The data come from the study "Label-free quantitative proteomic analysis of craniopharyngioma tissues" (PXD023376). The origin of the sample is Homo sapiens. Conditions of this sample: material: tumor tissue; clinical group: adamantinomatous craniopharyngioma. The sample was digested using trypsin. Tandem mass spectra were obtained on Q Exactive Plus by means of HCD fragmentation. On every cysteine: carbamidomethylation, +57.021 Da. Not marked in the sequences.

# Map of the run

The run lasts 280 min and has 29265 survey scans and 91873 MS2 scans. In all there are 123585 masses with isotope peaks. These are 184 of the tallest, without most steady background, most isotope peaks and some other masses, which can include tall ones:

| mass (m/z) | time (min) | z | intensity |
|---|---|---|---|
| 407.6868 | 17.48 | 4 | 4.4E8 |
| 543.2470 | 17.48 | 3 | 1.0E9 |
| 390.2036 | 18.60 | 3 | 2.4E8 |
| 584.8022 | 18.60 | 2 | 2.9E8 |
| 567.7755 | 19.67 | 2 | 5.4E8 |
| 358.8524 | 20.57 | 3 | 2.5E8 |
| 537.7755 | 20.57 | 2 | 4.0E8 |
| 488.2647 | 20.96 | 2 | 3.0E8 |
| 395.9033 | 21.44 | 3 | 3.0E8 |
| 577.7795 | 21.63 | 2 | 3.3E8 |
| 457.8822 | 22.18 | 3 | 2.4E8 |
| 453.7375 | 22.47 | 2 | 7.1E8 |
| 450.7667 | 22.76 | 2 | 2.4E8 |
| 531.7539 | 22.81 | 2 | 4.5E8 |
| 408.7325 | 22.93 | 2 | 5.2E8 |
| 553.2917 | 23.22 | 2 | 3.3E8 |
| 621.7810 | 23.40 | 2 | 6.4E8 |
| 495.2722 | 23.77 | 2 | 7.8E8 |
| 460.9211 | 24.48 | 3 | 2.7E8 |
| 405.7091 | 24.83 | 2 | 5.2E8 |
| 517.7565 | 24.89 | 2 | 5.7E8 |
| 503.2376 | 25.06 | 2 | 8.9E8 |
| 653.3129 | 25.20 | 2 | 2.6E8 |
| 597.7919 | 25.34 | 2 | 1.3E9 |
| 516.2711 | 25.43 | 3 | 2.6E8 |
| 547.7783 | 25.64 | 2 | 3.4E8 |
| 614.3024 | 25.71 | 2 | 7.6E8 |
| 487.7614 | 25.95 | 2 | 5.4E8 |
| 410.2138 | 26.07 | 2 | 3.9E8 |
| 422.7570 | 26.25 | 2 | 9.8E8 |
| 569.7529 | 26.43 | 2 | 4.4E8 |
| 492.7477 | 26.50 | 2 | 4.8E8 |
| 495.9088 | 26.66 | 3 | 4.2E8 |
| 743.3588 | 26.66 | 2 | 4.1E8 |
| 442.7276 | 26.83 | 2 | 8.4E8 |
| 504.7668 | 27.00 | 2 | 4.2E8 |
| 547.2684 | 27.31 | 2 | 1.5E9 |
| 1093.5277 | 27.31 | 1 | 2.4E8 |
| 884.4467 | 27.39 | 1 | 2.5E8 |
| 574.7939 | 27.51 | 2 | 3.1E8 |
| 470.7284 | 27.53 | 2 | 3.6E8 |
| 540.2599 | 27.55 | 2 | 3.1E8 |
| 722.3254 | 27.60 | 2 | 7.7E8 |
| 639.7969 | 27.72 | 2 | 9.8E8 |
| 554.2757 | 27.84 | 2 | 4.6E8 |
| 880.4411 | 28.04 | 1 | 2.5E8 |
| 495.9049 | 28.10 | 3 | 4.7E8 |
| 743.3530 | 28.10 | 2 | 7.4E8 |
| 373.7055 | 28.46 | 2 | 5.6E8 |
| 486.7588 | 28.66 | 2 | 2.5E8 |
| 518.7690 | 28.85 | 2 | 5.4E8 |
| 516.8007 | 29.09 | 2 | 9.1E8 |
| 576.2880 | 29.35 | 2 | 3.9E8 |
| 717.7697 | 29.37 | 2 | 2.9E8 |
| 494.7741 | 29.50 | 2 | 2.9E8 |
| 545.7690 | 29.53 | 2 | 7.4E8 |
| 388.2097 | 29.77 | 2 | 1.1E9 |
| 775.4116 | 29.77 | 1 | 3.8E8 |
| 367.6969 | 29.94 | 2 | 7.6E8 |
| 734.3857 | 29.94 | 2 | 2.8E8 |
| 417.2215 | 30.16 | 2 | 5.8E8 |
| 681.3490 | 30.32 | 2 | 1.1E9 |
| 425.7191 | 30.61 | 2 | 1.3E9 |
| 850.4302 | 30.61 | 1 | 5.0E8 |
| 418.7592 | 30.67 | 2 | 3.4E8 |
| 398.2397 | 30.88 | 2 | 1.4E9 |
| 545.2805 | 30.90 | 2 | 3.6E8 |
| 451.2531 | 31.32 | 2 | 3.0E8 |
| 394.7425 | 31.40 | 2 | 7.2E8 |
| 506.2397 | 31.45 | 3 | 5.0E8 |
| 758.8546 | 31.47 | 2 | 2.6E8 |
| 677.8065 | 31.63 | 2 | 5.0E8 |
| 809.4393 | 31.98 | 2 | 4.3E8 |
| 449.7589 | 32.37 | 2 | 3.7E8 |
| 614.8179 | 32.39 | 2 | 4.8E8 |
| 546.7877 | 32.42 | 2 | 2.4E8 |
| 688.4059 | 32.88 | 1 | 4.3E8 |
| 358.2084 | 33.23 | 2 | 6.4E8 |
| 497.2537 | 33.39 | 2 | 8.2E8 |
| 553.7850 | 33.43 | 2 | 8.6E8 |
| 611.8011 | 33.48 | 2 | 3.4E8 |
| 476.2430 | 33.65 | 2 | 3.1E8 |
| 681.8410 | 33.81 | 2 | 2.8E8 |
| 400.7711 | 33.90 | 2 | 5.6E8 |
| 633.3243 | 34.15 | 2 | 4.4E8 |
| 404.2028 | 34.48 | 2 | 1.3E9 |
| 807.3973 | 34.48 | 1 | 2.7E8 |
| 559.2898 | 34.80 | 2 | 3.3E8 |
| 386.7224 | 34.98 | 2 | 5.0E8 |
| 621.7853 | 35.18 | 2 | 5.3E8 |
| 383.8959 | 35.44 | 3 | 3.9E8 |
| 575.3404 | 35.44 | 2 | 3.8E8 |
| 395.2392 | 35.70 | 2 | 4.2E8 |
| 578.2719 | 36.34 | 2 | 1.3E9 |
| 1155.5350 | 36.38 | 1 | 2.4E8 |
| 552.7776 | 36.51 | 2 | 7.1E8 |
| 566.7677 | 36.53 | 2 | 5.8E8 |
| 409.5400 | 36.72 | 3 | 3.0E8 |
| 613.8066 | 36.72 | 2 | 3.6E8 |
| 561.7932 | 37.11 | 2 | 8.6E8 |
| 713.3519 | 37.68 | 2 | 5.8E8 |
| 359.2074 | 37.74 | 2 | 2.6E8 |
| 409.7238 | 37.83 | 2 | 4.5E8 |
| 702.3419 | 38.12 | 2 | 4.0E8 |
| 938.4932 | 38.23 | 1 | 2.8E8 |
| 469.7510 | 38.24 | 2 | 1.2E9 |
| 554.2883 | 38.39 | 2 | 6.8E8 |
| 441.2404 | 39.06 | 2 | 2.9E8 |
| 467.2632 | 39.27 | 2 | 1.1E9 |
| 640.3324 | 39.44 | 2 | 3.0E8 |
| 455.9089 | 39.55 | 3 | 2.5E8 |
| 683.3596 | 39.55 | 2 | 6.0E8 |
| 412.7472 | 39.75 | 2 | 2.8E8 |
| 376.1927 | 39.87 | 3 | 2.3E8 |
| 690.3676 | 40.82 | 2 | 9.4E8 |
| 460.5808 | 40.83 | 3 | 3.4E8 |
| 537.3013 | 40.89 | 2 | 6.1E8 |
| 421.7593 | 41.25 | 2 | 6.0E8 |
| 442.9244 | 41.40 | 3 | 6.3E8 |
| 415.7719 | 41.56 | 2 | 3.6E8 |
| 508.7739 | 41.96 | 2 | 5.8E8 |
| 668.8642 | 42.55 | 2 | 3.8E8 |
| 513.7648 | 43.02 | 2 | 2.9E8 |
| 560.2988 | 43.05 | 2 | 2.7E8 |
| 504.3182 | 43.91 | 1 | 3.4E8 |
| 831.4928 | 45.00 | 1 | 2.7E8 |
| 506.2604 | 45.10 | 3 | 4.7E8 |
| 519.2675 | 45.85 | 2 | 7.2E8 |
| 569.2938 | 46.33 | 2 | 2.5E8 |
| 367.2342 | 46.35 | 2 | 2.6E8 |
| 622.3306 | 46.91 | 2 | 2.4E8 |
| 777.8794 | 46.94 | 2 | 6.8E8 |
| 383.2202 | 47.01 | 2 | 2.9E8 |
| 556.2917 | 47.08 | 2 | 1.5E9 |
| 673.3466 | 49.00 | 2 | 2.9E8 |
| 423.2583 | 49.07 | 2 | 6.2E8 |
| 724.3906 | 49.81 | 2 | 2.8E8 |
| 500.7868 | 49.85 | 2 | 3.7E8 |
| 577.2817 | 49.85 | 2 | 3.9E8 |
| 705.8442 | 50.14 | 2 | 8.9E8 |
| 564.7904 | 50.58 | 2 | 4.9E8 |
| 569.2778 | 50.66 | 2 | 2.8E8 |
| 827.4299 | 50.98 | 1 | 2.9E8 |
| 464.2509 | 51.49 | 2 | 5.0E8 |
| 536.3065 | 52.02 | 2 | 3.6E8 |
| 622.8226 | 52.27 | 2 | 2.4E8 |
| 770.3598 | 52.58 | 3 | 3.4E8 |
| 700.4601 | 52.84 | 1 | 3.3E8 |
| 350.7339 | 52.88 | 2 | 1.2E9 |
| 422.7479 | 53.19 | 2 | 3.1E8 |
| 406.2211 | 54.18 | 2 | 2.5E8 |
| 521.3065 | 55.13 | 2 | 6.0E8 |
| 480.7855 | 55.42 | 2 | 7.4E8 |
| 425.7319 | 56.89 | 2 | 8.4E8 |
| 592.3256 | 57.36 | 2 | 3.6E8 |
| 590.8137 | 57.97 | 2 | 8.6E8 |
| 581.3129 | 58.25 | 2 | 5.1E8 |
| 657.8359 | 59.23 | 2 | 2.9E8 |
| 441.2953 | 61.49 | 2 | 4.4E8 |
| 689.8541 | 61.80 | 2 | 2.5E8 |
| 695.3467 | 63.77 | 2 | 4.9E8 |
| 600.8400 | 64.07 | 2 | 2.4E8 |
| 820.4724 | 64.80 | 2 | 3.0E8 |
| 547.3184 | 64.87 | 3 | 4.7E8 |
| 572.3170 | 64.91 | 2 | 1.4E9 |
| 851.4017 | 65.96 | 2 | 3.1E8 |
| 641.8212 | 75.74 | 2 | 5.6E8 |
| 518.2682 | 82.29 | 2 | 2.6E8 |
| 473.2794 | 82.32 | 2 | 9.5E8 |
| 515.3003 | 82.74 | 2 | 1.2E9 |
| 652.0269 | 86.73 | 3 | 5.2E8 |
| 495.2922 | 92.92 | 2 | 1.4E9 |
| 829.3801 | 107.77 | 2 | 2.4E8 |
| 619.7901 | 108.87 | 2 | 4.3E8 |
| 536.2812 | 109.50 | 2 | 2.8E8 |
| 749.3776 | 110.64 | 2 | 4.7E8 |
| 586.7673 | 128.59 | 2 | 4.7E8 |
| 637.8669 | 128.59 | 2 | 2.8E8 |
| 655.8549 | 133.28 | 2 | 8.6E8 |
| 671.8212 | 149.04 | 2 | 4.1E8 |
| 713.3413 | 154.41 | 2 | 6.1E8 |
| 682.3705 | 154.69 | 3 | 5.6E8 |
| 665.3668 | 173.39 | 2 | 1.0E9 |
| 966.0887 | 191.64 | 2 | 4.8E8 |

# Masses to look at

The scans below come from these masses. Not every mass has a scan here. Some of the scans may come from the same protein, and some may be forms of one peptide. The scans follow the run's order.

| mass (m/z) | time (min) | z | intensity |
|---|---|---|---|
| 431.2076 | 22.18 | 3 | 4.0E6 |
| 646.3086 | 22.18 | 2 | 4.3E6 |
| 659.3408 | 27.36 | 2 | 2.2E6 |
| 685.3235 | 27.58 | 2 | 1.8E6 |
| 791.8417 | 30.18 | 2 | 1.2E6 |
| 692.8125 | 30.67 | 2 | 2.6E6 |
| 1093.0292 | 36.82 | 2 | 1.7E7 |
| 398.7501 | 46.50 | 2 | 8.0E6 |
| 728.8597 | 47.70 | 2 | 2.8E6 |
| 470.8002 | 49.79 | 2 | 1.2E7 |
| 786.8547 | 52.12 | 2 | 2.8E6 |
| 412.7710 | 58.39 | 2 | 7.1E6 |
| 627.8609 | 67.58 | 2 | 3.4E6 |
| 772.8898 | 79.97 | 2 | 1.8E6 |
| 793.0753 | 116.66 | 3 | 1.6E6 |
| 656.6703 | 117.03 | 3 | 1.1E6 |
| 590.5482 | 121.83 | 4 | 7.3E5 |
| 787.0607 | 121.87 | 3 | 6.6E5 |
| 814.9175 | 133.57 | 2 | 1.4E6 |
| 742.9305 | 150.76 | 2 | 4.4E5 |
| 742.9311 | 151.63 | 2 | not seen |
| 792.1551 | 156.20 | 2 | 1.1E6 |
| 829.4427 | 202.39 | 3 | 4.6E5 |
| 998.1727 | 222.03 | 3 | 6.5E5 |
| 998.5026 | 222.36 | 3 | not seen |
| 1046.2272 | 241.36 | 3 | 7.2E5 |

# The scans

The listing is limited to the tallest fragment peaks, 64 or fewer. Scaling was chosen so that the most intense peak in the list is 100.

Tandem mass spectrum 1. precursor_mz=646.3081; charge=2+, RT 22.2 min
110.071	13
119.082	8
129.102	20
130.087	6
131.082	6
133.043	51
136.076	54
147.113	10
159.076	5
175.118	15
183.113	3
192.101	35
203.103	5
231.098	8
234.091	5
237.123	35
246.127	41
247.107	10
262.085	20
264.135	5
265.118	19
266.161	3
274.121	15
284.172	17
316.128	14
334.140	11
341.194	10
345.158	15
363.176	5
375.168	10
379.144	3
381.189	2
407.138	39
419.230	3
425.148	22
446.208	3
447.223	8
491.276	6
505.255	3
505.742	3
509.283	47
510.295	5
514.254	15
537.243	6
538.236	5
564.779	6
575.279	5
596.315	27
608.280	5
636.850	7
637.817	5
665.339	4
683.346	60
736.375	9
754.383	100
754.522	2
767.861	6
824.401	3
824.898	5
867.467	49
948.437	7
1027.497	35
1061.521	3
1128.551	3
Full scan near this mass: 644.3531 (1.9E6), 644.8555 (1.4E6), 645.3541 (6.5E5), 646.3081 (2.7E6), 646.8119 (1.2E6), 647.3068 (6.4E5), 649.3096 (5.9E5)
Identified fragments: 147.11 -> y1 | 284.17 -> y2 | 341.19 -> y3 | 509.28 -> y5 | 596.32 -> y6 | 683.35 -> y7 | 754.38 -> y8 | 867.47 -> y9 | 1027.50 -> y10 | 514.25 -> y10++ | 1128.55 -> y11 | 564.78 -> y11++ | 265.12 -> b2 | 425.15 -> b3 | 538.24 -> b4 | 129.10 -> y1-H2O | 130.09 -> y1-NH3 | 266.16 -> y2-H2O | 665.34 -> y7-H2O | 736.38 -> y8-H2O | 505.74 -> y10-NH3++ | 247.11 -> b2-H2O | 407.14 -> b3-H2O | 237.12 -> a2 | 131.08 -> internal AS-CO | 159.08 -> internal AS | 234.09 -> internal TC-CO | 246.13 -> internal CL-CO | 262.09 -> internal TC | 274.12 -> internal CL | 345.16 -> internal CLA | 363.18 -> internal PAGH | 375.17 -> internal TCL | 446.21 -> internal TCLA | 110.07 -> imm. H | 133.04 -> imm. C(cam) | 136.08 -> imm. Y
Likeliest peptide: YTCLASSPAGHK (99%)

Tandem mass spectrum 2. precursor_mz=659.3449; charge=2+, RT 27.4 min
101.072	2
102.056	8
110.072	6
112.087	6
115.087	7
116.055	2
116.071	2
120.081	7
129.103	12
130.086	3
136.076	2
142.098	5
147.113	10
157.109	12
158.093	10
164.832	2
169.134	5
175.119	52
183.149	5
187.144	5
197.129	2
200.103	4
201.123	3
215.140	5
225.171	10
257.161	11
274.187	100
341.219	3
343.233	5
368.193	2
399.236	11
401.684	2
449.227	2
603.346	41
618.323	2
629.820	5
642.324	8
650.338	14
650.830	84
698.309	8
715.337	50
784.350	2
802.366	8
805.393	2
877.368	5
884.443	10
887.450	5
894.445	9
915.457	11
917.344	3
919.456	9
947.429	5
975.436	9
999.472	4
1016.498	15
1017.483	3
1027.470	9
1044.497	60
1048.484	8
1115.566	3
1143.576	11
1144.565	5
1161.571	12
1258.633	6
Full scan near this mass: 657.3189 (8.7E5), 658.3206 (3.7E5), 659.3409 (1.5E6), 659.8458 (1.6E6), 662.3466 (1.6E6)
Identified fragments: 175.12 -> y1 | 274.19 -> y2 | 603.35 -> y5 | 805.39 -> y7 | 919.46 -> y8 | 1048.48 -> y9 | 1161.57 -> y10 | 399.24 -> b3 | 715.34 -> b6 | 802.37 -> b7 | 401.68 -> b7++ | 915.46 -> b8 | 1044.50 -> b9 | 1143.58 -> b10 | 157.11 -> y1-H2O | 158.09 -> y1-NH3 | 257.16 -> y2-NH3 | 1144.57 -> y10-NH3 | 698.31 -> b6-NH3 | 784.35 -> b7-H2O | 449.23 -> b8-H2O++ | 1027.47 -> b9-NH3 | 1016.50 -> a9 | 1115.57 -> a10 | 650.34 -> prec-H2O++ | 650.83 -> prec-NH3++ | 201.12 -> internal SL | 102.06 -> imm. E | 112.09 -> imm. R-NH3
Likeliest peptide: RIENSDSLEVR (99%)

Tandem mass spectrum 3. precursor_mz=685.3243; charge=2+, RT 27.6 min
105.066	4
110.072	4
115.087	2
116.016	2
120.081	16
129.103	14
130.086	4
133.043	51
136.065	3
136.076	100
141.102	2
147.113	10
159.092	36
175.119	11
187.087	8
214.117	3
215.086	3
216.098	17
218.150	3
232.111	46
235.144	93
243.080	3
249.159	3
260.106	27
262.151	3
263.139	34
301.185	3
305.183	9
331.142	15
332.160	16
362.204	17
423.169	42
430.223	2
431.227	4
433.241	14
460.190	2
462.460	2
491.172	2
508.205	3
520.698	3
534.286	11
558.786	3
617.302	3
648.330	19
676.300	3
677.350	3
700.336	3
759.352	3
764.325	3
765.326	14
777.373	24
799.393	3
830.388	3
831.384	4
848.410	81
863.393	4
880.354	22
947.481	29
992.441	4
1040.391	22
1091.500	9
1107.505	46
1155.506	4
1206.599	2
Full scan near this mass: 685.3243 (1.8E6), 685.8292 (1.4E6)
Identified fragments: 147.11 -> y1 | 218.15 -> y2 | 305.18 -> y3 | 362.20 -> y4 | 433.24 -> y5 | 534.29 -> y6 | 648.33 -> y7 | 777.37 -> y8 | 848.41 -> y9 | 947.48 -> y10 | 1107.51 -> y11 | 263.14 -> b2 | 423.17 -> b3 | 129.10 -> y1-H2O | 130.09 -> y1-NH3 | 831.38 -> y9-NH3 | 235.14 -> a2 | 216.10 -> internal NT | 232.11 -> internal VC-CO | 260.11 -> internal VC | 331.14 -> internal CVA | 133.04 -> imm. C(cam) | 136.08 -> imm. Y
Likeliest peptide: YVCVAENTAGSAK (99%)

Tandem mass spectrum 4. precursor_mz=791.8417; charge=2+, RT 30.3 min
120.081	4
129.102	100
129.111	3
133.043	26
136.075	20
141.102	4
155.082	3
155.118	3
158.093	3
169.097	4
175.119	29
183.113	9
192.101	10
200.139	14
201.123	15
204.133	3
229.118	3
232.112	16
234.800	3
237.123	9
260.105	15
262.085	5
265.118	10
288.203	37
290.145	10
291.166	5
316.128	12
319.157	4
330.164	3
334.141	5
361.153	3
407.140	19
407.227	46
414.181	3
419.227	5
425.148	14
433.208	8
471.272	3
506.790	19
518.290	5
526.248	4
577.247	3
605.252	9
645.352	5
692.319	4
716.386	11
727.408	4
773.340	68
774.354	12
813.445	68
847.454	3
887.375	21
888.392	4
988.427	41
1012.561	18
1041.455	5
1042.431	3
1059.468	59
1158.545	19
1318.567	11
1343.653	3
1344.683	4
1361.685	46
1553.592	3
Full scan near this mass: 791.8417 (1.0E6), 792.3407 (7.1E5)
Identified fragments: 175.12 -> y1 | 290.15 -> y2 | 605.25 -> y5 | 773.34 -> y7 | 887.38 -> y8 | 988.43 -> y9 | 1059.47 -> y10 | 1158.55 -> y11 | 1318.57 -> y12 | 265.12 -> b2 | 425.15 -> b3 | 158.09 -> y1-NH3 | 1041.46 -> y10-H2O | 407.14 -> b3-H2O | 577.25 -> b5-H2O | 237.12 -> a2 | 361.15 -> internal TCV | 133.04 -> imm. C(cam) | 136.08 -> imm. Y
Likeliest peptide: YTCVATNPAGEEDR (99%)

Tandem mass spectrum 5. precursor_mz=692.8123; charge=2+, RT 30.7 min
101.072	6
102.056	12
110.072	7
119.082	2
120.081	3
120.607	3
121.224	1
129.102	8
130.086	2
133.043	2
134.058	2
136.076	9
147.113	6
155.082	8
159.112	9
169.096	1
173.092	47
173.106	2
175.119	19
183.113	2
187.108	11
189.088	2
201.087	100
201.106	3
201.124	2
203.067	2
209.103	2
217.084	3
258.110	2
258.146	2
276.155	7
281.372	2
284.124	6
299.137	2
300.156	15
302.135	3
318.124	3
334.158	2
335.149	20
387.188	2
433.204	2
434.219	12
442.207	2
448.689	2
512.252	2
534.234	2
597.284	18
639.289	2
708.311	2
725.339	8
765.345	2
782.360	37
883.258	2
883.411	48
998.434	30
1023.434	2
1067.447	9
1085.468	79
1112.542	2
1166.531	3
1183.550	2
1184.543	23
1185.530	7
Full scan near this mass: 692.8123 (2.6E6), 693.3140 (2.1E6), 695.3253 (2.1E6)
Identified fragments: 175.12 -> y1 | 335.15 -> y2 | 434.22 -> y3 | 597.28 -> y4 | 725.34 -> y5 | 782.36 -> y6 | 883.41 -> y7 | 442.21 -> y7++ | 998.43 -> y8 | 1085.47 -> y9 | 1184.54 -> y10 | 201.09 -> b2 | 300.16 -> b3 | 387.19 -> b4 | 318.12 -> y2-NH3 | 708.31 -> y5-NH3 | 765.35 -> y6-NH3 | 433.20 -> y7-H2O++ | 1067.45 -> y9-H2O | 534.23 -> y9-H2O++ | 1166.53 -> y10-H2O | 173.09 -> a2 | 159.11 -> internal VS-CO | 169.10 -> internal VS-H2O | 187.11 -> internal VS | 189.09 -> internal DT-CO | 203.07 -> internal SD | 217.08 -> internal DT | 284.12 -> internal VSD-H2O | 302.14 -> internal VSD | 101.07 -> imm. Q | 102.06 -> imm. E | 133.04 -> imm. C(cam) | 136.08 -> imm. Y
Likeliest peptide: AEVSDTGQYVCR (99%)

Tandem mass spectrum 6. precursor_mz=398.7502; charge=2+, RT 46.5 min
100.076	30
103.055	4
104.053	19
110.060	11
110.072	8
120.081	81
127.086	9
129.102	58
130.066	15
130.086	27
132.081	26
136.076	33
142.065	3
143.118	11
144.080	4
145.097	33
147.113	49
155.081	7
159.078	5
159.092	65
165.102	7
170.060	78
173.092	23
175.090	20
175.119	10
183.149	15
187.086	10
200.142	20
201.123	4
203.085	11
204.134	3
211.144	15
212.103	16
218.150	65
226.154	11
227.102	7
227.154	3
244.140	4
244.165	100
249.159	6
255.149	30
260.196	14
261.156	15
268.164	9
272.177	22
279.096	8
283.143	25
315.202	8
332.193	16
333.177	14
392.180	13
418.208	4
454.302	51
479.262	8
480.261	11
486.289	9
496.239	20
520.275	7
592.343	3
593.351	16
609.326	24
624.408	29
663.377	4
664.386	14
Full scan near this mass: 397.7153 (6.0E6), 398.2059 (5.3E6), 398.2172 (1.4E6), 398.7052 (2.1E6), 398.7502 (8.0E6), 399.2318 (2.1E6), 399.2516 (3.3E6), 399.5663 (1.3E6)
Identified fragments: 147.11 -> y1 | 244.17 -> y2 | 454.30 -> y4 | 624.41 -> y6 | 173.09 -> b2 | 129.10 -> y1-H2O | 130.09 -> y1-NH3 | 226.15 -> y2-H2O | 155.08 -> b2-H2O | 212.10 -> b3-H2O | 145.10 -> a2 | 268.16 -> internal GIP
Likeliest peptide: ATGIPLPK (99%)
Looks chimeric with: MALFAGGK, 2+, precursor 397.72. Ions: 203.09 -> b2 | 204.13 -> y2 | 261.16 -> y3 | 332.19 -> y4 | 479.26 -> y5 | 592.34 -> y6 | 663.38 -> y7

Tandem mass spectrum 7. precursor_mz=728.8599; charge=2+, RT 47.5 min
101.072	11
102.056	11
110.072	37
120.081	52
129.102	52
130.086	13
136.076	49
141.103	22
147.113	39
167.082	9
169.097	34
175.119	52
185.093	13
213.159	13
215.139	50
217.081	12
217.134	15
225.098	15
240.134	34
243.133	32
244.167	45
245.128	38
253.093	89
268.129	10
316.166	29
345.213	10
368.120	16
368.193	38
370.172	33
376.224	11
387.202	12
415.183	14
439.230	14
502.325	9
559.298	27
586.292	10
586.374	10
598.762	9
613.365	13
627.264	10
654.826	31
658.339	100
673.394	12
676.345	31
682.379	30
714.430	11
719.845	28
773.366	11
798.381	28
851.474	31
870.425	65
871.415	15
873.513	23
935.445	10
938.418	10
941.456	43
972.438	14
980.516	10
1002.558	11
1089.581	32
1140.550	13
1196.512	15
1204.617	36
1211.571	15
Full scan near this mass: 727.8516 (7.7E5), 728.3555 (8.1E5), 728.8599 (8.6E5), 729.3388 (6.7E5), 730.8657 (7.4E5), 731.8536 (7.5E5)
Identified fragments: 175.12 -> y1 | 586.37 -> y5 | 673.39 -> y6 | 873.51 -> y8 | 1002.56 -> y9 | 1089.58 -> y10 | 1204.62 -> y11 | 253.09 -> b2 | 368.12 -> b3 | 225.10 -> a2 | 719.85 -> prec-H2O++ | 102.06 -> imm. E | 110.07 -> imm. H
Likeliest peptide: DHDSESLSVVNVR (90%)
Looks chimeric with: FPAAQAPDPSETPK, 2+, precursor 728.36. Ions: 147.11 -> y1 | 244.17 -> y2 | 245.13 -> b2 | 316.17 -> b3 | 345.21 -> y3 | 387.20 -> b4 | 658.34 -> y6 | 773.37 -> y7 | 798.38 -> b8 | 870.43 -> y8 | 941.46 -> y9 | 1140.55 -> y11

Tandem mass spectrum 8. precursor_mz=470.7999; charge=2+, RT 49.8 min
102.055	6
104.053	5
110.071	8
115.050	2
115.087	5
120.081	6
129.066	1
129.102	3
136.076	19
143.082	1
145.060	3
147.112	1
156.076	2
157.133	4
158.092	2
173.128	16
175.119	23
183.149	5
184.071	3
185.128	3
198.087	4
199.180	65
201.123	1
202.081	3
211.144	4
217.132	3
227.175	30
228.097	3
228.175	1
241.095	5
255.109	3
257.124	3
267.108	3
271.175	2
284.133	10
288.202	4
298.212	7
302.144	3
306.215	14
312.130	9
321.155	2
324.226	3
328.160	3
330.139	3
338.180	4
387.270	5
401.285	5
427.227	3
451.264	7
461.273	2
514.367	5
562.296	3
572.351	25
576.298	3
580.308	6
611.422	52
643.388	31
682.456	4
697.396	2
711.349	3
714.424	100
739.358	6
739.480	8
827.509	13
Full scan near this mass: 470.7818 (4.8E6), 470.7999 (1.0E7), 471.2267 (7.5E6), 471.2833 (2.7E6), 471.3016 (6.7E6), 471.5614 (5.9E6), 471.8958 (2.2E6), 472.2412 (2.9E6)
Identified fragments: 175.12 -> y1 | 288.20 -> y2 | 387.27 -> y3 | 572.35 -> y5 | 643.39 -> y6 | 714.42 -> y7 | 827.51 -> y8 | 227.18 -> b2 | 298.21 -> b3 | 158.09 -> y1-NH3 | 271.18 -> y2-NH3 | 697.40 -> y7-NH3 | 199.18 -> a2 | 115.09 -> internal AA-CO | 129.07 -> internal AG | 143.08 -> internal AA | 157.13 -> internal LA-CO | 185.13 -> internal LA | 257.12 -> internal AGQ | 328.16 -> internal AAGQ | 228.18 -> b2 M+1
Likeliest peptide: LLAAGQVIR (99%)

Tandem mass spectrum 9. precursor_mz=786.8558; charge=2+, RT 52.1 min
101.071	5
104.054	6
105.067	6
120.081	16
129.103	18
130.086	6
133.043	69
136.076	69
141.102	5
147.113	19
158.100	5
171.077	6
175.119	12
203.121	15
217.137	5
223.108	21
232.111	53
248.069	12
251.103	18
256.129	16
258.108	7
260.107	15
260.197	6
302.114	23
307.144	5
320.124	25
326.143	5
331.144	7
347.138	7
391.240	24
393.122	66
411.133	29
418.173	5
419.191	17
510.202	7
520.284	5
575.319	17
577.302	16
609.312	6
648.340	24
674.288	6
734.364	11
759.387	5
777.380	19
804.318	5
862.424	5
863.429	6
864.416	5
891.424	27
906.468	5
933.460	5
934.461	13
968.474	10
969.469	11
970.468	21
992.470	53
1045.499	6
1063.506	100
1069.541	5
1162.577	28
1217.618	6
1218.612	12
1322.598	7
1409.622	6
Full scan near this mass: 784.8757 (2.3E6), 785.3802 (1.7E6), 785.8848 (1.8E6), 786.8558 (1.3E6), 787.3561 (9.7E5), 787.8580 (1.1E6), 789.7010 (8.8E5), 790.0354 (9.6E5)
Identified fragments: 147.11 -> y1 | 260.20 -> y2 | 391.24 -> y3 | 520.28 -> y4 | 577.30 -> y5 | 648.34 -> y6 | 777.38 -> y7 | 891.42 -> y8 | 992.47 -> y9 | 1063.51 -> y10 | 1162.58 -> y11 | 1322.60 -> y12 | 251.10 -> b2 | 411.13 -> b3 | 510.20 -> b4 | 129.10 -> y1-H2O | 130.09 -> y1-NH3 | 1045.50 -> y10-H2O | 393.12 -> b3-H2O | 223.11 -> a2 | 232.11 -> internal CV-CO | 248.07 -> internal SC | 258.11 -> internal EAG | 260.11 -> internal CV | 331.14 -> internal CVA | 347.14 -> internal SCV | 418.17 -> internal SCVA | 104.05 -> imm. M | 133.04 -> imm. C(cam) | 136.08 -> imm. Y
Likeliest peptide: YSCVATNEAGEMIK (99%)

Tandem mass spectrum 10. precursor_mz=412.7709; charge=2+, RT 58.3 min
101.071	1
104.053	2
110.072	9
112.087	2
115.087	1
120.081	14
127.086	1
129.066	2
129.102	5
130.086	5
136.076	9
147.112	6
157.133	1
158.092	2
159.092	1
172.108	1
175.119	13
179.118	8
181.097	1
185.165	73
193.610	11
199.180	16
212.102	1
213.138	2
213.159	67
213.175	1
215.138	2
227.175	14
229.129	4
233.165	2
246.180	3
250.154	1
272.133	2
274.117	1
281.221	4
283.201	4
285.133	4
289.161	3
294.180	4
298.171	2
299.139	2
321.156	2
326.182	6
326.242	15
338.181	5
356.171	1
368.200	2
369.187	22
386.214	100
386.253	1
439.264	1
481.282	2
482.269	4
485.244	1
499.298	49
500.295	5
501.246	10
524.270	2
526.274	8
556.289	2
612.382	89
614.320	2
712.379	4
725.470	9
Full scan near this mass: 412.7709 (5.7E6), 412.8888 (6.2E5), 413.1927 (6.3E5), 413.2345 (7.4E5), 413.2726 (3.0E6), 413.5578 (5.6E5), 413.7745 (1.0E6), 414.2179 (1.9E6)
Identified fragments: 175.12 -> y1 | 289.16 -> y3 | 386.21 -> y4 | 193.61 -> y4++ | 499.30 -> y5 | 250.15 -> y5++ | 612.38 -> y6 | 725.47 -> y7 | 213.16 -> b2 | 326.24 -> b3 | 158.09 -> y1-NH3 | 272.13 -> y3-NH3 | 368.20 -> y4-H2O | 369.19 -> y4-NH3 | 482.27 -> y5-NH3 | 185.17 -> a2 | 199.18 -> internal LI-CO | 212.10 -> internal PGG | 227.18 -> internal LI | 112.09 -> imm. R-NH3
Likeliest peptide: VLILPGGR (99%)

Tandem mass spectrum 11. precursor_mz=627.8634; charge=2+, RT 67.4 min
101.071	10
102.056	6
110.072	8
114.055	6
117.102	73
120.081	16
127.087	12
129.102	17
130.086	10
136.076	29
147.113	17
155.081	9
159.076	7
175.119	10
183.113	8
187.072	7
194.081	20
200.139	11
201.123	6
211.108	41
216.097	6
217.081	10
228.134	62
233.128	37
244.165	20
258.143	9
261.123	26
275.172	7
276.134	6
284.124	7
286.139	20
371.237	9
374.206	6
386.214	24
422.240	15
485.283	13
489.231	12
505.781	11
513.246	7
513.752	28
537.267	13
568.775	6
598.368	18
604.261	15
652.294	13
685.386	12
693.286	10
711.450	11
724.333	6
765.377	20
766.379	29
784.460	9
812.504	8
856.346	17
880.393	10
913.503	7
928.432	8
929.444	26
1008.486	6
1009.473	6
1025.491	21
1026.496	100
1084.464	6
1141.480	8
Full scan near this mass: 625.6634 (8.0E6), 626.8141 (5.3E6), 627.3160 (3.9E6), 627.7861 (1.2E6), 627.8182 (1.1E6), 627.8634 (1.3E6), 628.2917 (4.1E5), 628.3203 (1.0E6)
Identified fragments: 175.12 -> y1 | 386.21 -> y4 | 485.28 -> y5 | 598.37 -> y6 | 711.45 -> y7 | 812.50 -> y8 | 228.13 -> b2 | 505.78 -> y10-NH3++ | 211.11 -> b2-NH3 | 200.14 -> a2
Likeliest peptide: LNTNTLIVPGGR (99%)
Looks chimeric with: VQPYLDDFQK, 2+, precursor 626.81. Ions: 147.11 -> y1 | 275.17 -> y2 | 422.24 -> y3 | 537.27 -> y4 | 652.29 -> y5 | 765.38 -> y6 | 1025.49 -> y8

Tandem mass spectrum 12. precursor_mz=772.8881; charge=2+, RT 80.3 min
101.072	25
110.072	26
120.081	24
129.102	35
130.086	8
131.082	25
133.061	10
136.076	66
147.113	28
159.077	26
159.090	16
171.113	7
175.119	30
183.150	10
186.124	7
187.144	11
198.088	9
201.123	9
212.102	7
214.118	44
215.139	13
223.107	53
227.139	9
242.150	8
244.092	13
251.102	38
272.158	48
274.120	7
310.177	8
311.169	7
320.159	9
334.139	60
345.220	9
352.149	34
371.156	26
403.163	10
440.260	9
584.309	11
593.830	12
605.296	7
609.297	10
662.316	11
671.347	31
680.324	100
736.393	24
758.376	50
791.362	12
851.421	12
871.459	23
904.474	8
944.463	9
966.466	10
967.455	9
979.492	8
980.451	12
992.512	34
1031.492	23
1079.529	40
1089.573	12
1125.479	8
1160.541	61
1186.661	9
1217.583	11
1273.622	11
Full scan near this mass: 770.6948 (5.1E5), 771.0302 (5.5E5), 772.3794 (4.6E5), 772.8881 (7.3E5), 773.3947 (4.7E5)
Identified fragments: 175.12 -> y1 | 440.26 -> y4 | 584.31 -> y6 | 671.35 -> y7 | 758.38 -> y8 | 871.46 -> y9 | 1031.49 -> y10 | 1160.54 -> y11 | 159.08 -> b2 | 272.16 -> b3 | 1273.62 -> b13 | 131.08 -> a2 | 403.16 -> internal IEC
Likeliest peptide: SALIECLSSGSPAPR (99%)

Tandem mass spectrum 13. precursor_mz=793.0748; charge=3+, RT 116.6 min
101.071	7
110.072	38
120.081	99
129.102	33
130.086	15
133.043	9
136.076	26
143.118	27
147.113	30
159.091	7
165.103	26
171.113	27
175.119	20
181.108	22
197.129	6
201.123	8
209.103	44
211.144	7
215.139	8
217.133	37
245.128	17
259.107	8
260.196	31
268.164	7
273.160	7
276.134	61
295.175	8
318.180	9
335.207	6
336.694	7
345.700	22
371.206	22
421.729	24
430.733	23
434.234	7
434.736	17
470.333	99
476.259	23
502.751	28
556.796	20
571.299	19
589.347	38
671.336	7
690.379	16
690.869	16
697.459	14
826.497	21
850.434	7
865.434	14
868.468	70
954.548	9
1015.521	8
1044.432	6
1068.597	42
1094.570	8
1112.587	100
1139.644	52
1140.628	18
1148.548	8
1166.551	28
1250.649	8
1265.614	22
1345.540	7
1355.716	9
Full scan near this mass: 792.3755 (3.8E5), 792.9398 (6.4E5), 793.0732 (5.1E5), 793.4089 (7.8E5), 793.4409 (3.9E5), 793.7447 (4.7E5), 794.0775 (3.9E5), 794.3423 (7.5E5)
Identified fragments: 147.11 -> y1 | 434.23 -> y3 | 571.30 -> y4 | 868.47 -> y7 | 434.74 -> y7++ | 1015.52 -> y8 | 1112.59 -> y9 | 556.80 -> y9++ | 1355.72 -> y12 | 209.10 -> b2 | 476.26 -> b5 | 589.35 -> b6 | 295.18 -> b6++ | 345.70 -> b7++ | 850.43 -> b8 | 1166.55 -> b12 | 1265.61 -> b13 | 129.10 -> y1-H2O | 130.09 -> y1-NH3 | 1094.57 -> y9-H2O | 1250.65 -> y11-H2O | 336.69 -> b7-H2O++ | 502.75 -> b10-H2O++ | 1148.55 -> b12-H2O | 181.11 -> a2 | 143.12 -> internal AV-CO | 171.11 -> internal AV | 197.13 -> internal VP | 201.12 -> internal SI | 215.14 -> internal IT | 217.13 -> internal PF-CO | 245.13 -> internal PF | 268.16 -> internal PAV | 110.07 -> imm. H | 120.08 -> imm. F | 133.04 -> imm. C(cam) | 159.09 -> imm. W
Likeliest peptide: HAPAVITCTASGVPFPSIHWTK (99%)

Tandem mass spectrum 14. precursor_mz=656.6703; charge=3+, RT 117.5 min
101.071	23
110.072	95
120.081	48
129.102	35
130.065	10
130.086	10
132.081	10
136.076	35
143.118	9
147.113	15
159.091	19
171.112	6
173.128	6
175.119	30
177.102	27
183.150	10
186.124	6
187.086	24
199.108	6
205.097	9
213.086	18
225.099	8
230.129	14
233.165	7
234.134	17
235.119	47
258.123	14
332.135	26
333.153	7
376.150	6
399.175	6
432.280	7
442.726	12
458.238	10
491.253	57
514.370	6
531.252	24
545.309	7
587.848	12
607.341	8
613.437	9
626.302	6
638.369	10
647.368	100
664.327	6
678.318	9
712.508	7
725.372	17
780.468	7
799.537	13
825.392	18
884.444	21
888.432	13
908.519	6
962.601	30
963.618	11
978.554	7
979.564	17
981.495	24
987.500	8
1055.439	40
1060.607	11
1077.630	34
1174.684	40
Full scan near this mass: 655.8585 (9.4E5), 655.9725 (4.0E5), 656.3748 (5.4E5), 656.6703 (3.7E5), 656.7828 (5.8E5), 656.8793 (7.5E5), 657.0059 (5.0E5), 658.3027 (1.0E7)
Identified fragments: 175.12 -> y1 | 458.24 -> y4 | 884.44 -> y8 | 442.73 -> y8++ | 981.50 -> y9 | 491.25 -> y9++ | 399.18 -> b3 | 626.30 -> b5 | 725.37 -> b6 | 888.43 -> b7 | 987.50 -> b8 | 110.07 -> imm. H | 120.08 -> imm. F | 136.08 -> imm. Y
Likeliest peptide: NFHLNVYVPPSIEGPER (99%)

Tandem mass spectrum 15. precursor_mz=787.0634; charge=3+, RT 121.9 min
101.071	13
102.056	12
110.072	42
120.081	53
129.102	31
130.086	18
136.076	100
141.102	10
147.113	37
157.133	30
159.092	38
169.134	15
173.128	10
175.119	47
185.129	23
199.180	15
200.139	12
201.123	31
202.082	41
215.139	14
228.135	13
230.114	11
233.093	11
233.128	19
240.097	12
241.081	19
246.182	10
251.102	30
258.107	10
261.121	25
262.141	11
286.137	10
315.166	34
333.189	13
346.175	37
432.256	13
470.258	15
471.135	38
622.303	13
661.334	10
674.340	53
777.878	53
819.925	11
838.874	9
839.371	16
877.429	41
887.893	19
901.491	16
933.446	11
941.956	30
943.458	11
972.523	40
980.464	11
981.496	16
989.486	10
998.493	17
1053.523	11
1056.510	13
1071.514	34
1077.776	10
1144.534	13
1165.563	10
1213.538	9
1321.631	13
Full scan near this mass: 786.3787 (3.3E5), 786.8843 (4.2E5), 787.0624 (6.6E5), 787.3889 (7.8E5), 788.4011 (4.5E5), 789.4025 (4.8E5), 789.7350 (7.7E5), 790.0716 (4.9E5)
Identified fragments: 175.12 -> y1 | 333.19 -> y3 | 943.46 -> y9 | 1071.51 -> y10 | 661.33 -> y12++ | 819.93 -> y15++ | 877.43 -> y16++ | 941.96 -> y17++ | 998.49 -> y18++ | 251.10 -> b2 | 1053.52 -> y10-H2O | 933.45 -> y17-NH3++ | 989.49 -> y18-H2O++ | 233.09 -> b2-H2O | 346.18 -> b3-H2O | 101.07 -> imm. Q | 102.06 -> imm. E | 110.07 -> imm. H | 120.08 -> imm. F | 136.08 -> imm. Y
Likeliest peptide: YSILEN[Deamidated]GFLHIQSAHVTDTGR (98%)

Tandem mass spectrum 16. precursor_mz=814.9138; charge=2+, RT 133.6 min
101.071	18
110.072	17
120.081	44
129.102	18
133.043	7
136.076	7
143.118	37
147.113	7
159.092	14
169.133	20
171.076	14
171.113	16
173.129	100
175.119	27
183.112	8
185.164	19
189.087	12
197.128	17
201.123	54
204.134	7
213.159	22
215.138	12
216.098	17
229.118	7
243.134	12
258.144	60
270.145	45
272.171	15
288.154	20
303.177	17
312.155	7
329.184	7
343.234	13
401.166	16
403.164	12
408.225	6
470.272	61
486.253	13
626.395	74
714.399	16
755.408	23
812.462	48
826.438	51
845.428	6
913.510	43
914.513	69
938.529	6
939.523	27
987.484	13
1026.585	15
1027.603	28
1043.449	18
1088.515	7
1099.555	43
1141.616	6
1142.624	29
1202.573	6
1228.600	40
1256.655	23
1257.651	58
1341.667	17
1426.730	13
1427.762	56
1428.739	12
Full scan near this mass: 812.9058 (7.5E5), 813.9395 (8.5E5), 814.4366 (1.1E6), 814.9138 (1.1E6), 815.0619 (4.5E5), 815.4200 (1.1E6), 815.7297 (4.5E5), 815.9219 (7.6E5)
Identified fragments: 175.12 -> y1 | 272.17 -> y2 | 470.27 -> y4 | 755.41 -> y7 | 826.44 -> y8 | 939.52 -> y9 | 1099.56 -> y10 | 1228.60 -> y11 | 1341.67 -> y12 | 189.09 -> b2 | 288.15 -> b3 | 171.08 -> b2-H2O | 270.15 -> b3-H2O | 403.16 -> internal LEC | 133.04 -> imm. C(cam)
Likeliest peptide: STVLECIAEGVPTPR (90%)

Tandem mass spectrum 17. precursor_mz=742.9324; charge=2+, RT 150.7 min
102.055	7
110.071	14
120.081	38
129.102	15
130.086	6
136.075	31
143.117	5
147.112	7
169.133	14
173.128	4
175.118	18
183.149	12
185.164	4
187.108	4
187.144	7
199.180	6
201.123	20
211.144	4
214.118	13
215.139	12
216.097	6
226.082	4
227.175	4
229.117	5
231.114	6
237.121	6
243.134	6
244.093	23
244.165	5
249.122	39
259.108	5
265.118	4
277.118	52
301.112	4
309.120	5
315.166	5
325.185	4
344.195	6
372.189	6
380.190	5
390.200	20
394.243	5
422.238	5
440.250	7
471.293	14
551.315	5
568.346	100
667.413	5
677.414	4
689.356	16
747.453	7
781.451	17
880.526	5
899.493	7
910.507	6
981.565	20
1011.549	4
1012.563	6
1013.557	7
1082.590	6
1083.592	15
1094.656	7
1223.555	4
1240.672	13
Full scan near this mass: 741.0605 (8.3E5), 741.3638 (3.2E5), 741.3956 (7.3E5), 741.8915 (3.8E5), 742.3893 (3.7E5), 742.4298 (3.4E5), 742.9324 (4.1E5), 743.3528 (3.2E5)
Identified fragments: 147.11 -> y1 | 471.29 -> y4 | 568.35 -> y5 | 667.41 -> y6 | 781.45 -> y7 | 880.53 -> y8 | 981.57 -> y9 | 1094.66 -> y10 | 277.12 -> b2 | 390.20 -> b3 | 1013.56 -> b9 | 129.10 -> y1-H2O | 130.09 -> y1-NH3 | 551.32 -> y5-NH3 | 259.11 -> b2-H2O | 372.19 -> b3-H2O | 899.49 -> b8-NH3 | 102.06 -> a1 | 249.12 -> a2 | 173.13 -> internal TV-CO | 187.14 -> internal LT-CO | 199.18 -> internal IL-CO | 201.12 -> internal TV | 214.12 -> internal VN | 215.14 -> internal LT | 227.18 -> internal IL | 315.17 -> internal TVN | 325.19 -> internal PNI | 422.24 -> internal PPNI | 120.08 -> imm. F
Likeliest peptide: EFILTVNVPPNIK via the M+1 peak (99%)

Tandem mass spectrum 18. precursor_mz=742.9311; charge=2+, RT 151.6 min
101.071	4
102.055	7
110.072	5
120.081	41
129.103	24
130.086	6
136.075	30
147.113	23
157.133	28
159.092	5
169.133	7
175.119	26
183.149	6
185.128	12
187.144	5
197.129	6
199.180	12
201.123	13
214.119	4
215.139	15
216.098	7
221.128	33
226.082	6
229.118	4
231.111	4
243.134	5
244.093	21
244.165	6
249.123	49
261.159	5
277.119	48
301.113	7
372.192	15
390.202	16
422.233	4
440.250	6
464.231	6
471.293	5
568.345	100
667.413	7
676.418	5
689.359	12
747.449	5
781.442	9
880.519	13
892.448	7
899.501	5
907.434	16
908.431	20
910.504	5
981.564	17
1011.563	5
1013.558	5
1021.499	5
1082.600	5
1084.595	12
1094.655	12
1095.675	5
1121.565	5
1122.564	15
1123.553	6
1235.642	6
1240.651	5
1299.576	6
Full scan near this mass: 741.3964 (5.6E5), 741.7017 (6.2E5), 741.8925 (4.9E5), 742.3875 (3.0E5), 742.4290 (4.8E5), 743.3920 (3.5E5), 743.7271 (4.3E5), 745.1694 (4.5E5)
Identified fragments: 147.11 -> y1 | 471.29 -> y4 | 568.35 -> y5 | 667.41 -> y6 | 880.52 -> y8 | 981.56 -> y9 | 1094.66 -> y10 | 277.12 -> b2 | 390.20 -> b3 | 1013.56 -> b9 | 129.10 -> y1-H2O | 130.09 -> y1-NH3 | 372.19 -> b3-H2O | 102.06 -> a1 | 249.12 -> a2 | 169.13 -> internal VP-CO | 187.14 -> internal LT-CO | 197.13 -> internal VP | 201.12 -> internal TV | 214.12 -> internal VN | 215.14 -> internal LT | 261.16 -> internal FI | 120.08 -> imm. F
Likeliest peptide: EFILTVNVPPNIK via the M+1 peak (99%)

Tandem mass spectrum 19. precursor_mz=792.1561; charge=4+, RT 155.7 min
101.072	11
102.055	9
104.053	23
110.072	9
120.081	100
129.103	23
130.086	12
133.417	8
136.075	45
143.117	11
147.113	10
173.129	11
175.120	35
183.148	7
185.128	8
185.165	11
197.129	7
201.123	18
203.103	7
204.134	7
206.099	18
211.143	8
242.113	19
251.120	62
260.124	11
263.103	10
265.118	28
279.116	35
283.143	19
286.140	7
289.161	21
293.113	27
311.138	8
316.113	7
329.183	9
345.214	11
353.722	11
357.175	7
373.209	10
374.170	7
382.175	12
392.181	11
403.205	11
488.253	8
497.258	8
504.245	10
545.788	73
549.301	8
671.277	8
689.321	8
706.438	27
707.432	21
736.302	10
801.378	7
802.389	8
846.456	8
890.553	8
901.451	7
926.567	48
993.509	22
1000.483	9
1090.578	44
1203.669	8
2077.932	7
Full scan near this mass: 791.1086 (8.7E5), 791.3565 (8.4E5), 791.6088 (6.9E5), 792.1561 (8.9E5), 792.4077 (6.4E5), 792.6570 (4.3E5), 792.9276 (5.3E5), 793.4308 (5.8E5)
Identified fragments: 147.11 -> y1 | 993.51 -> y8 | 497.26 -> y8++ | 1090.58 -> y9 | 545.79 -> y9++ | 1203.67 -> y10 | 293.11 -> b2 | 392.18 -> b3 | 129.10 -> y1-H2O | 130.09 -> y1-NH3 | 488.25 -> y8-H2O++ | 374.17 -> b3-H2O | 901.45 -> b8-NH3 | 102.06 -> a1 | 265.12 -> a2 | 286.14 -> internal AVD | 316.11 -> internal EAD | 357.18 -> internal ADGL | 110.07 -> imm. H | 136.08 -> imm. Y
Likeliest peptide: EYVIAVDKPITLSCEADGLPPPDITWHK via the M+1 peak (60%)

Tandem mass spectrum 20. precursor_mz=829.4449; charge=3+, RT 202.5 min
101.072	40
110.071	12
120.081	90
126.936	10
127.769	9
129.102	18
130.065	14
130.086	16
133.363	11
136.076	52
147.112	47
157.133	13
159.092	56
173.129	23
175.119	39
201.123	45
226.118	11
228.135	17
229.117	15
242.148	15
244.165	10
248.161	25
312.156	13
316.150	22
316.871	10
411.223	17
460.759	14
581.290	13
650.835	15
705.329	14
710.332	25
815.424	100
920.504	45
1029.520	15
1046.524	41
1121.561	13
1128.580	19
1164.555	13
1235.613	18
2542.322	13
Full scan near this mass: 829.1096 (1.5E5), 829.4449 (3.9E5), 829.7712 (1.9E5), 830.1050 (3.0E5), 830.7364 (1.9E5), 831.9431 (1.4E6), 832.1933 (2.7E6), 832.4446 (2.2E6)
Identified fragments: 147.11 -> y1 | 248.16 -> y2 | 920.50 -> y8 | 460.76 -> y8++ | 1164.56 -> y10 | 1235.61 -> y11 | 815.42 -> y15++ | 201.12 -> b2 | 316.15 -> b3 | 129.10 -> y1-H2O | 130.09 -> y1-NH3 | 411.22 -> b4-H2O | 173.13 -> a2 | 228.14 -> internal VQ | 229.12 -> internal DL | 581.29 -> internal PPSIAD | 101.07 -> imm. Q | 120.08 -> imm. F
Likeliest peptide: TVDLTVQVPPSIADEPTDFLVTK via the M+1 peak (90%)

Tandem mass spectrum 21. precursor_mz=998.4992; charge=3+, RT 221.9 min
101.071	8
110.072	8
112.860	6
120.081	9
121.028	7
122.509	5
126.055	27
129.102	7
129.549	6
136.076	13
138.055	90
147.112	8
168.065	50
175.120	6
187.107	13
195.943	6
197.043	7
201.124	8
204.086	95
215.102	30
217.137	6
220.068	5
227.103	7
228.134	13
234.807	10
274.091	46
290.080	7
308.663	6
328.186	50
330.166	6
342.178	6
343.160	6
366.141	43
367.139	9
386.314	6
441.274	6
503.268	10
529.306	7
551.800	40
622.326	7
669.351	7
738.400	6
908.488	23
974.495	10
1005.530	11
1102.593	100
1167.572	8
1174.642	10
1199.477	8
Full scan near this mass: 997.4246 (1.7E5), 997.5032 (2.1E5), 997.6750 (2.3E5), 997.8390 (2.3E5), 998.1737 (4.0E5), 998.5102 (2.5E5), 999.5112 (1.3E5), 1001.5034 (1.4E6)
Identified fragments: 147.11 -> y1 | 908.49 -> y7 | 1005.53 -> y8 | 503.27 -> y8++ | 1102.59 -> y9 | 551.80 -> y9++ | 215.10 -> b2 | 328.19 -> b3 | 441.27 -> b4 | 669.35 -> b6 | 129.10 -> y1-H2O | 187.11 -> a2 | 342.18 -> internal INN | 136.08 -> imm. Y
Likeliest peptide: DVIINNPISLYCETN[Deamidated]AAPPPTLTWYK via the M+2 peak (65%); alternatively DVIIN[Deamidated]NPISLYCETNAAPPPTLTWYK via the M+2 peak (10%); alternatively DVIINN[Deamidated]PISLYCETNAAPPPTLTWYK via the M+2 peak (5%); alternatively DVIINNPISLYCETNAAPPPTLTWYK via the M+3 peak (5%)
The extra dalton could be deamidation or an isotope peak.

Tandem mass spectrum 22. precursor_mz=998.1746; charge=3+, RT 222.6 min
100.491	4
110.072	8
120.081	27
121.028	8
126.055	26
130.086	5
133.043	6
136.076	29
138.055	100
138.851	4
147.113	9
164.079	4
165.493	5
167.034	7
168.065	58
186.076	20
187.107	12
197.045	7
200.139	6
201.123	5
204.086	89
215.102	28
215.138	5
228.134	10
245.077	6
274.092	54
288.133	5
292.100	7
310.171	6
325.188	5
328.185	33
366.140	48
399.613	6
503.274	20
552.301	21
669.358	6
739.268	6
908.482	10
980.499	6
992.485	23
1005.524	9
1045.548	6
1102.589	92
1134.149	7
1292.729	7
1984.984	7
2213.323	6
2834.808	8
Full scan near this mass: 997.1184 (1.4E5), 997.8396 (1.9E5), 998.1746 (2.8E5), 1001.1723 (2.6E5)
Identified fragments: 147.11 -> y1 | 310.17 -> y2 | 908.48 -> y7 | 1005.52 -> y8 | 503.27 -> y8++ | 1102.59 -> y9 | 215.10 -> b2 | 328.19 -> b3 | 669.36 -> b6 | 130.09 -> y1-NH3 | 187.11 -> a2 | 325.19 -> internal NPI | 133.04 -> imm. C(cam) | 136.08 -> imm. Y
Likeliest peptide: DVIINNPISLYCETNAAPPPTLTWYK via the M+2 peak (85%)

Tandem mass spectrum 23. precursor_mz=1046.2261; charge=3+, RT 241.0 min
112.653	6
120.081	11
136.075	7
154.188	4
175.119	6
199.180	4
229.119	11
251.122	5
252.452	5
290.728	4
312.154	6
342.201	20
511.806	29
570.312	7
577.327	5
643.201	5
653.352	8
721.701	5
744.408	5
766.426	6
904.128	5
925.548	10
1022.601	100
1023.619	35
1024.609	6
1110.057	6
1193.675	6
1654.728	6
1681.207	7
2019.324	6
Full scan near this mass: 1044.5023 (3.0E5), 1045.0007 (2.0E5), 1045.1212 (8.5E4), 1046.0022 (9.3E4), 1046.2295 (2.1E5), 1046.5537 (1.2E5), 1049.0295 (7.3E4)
Identified fragments: 925.55 -> y8 | 1022.60 -> y9 | 511.81 -> y9++ | 229.12 -> b2 | 342.20 -> b3 | 570.31 -> b5 | 653.35 -> b6-H2O | 766.43 -> b7-H2O
Likeliest peptide: EVIVETISNPVTLTCDATGIPPPTIAWLK via the M+1 peak (55%)

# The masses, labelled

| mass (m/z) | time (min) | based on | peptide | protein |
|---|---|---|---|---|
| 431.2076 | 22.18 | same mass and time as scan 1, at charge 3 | YTCLASSPAGHK | HMCN1 |
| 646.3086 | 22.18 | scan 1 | YTCLASSPAGHK | HMCN1 |
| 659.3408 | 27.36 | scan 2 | RIENSDSLEVR | HMCN1 |
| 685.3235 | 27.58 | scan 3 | YVCVAENTAGSAK | HMCN1 |
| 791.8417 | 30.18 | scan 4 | YTCVATNPAGEEDR | HMCN1 |
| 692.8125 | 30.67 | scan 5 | AEVSDTGQYVCR | HMCN1 |
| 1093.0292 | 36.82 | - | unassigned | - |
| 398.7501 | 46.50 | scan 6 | ATGIPLPK | HMCN1 |
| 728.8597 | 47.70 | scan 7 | DHDSESLSVVNVR | HMCN1 |
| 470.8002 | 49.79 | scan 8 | LLAAGQVIR | HMCN1 |
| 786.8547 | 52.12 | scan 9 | YSCVATNEAGEMIK | HMCN1 |
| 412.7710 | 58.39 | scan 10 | VLILPGGR | HMCN1 |
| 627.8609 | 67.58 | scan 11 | LNTNTLIVPGGR | HMCN1 |
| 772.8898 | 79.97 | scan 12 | SALIECLSSGSPAPR | HMCN1 |
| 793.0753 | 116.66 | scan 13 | HAPAVITCTASGVPFPSIHWTK | HMCN1 |
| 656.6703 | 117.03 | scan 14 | NFHLNVYVPPSIEGPER | HMCN1 |
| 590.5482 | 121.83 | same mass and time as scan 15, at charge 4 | YSILEN[Deamidated]GFLHIQSAHVTDTGR | HMCN1 |
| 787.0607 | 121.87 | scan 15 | YSILEN[Deamidated]GFLHIQSAHVTDTGR | HMCN1 |
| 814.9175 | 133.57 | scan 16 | STVLECIAEGVPTPR | HMCN1 |
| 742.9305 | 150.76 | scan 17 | EFILTVNVPPNIK via the M+1 peak | HMCN1 |
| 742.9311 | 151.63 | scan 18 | EFILTVNVPPNIK via the M+1 peak | HMCN1 |
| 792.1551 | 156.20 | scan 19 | EYVIAVDKPITLSCEADGLPPPDITWHK via the M+1 peak (uncertain) | HMCN1, if the peptide is right |
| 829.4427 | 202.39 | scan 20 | TVDLTVQVPPSIADEPTDFLVTK via the M+1 peak | HMCN1 |
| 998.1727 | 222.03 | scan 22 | DVIINNPISLYCETNAAPPPTLTWYK via the M+2 peak | HMCN1 |
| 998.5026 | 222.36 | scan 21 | DVIINNPISLYCETN[Deamidated]AAPPPTLTWYK via the M+2 peak (uncertain) | HMCN1 |
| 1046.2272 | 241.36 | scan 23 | EVIVETISNPVTLTCDATGIPPPTIAWLK via the M+1 peak (uncertain) | HMCN1, if the peptide is right |

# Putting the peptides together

- Scans 1, 2, 3, 4, 5, 6, 7, 8, 9, 10, 11, 12, 13, 14, 15, 16, 17, 18, 20, 21 and 22: 19 peptides of Hemicentin-1 (HMCN1, Q96RW7). These scans cover residues 2548-2559, 2644-2657, 2788-2813, 2824-2831, 2889-2903, 2941-2953, 3007-3018, 3060-3072, 3120-3131, 3142-3158, 3191-3201, 3317-3330, 3391-3399, 3704-3716, 3729-3743, 3760-3780, 3888-3932 and 4283-4290 of its 5635 residues. Scans 19 and 23 may belong here too.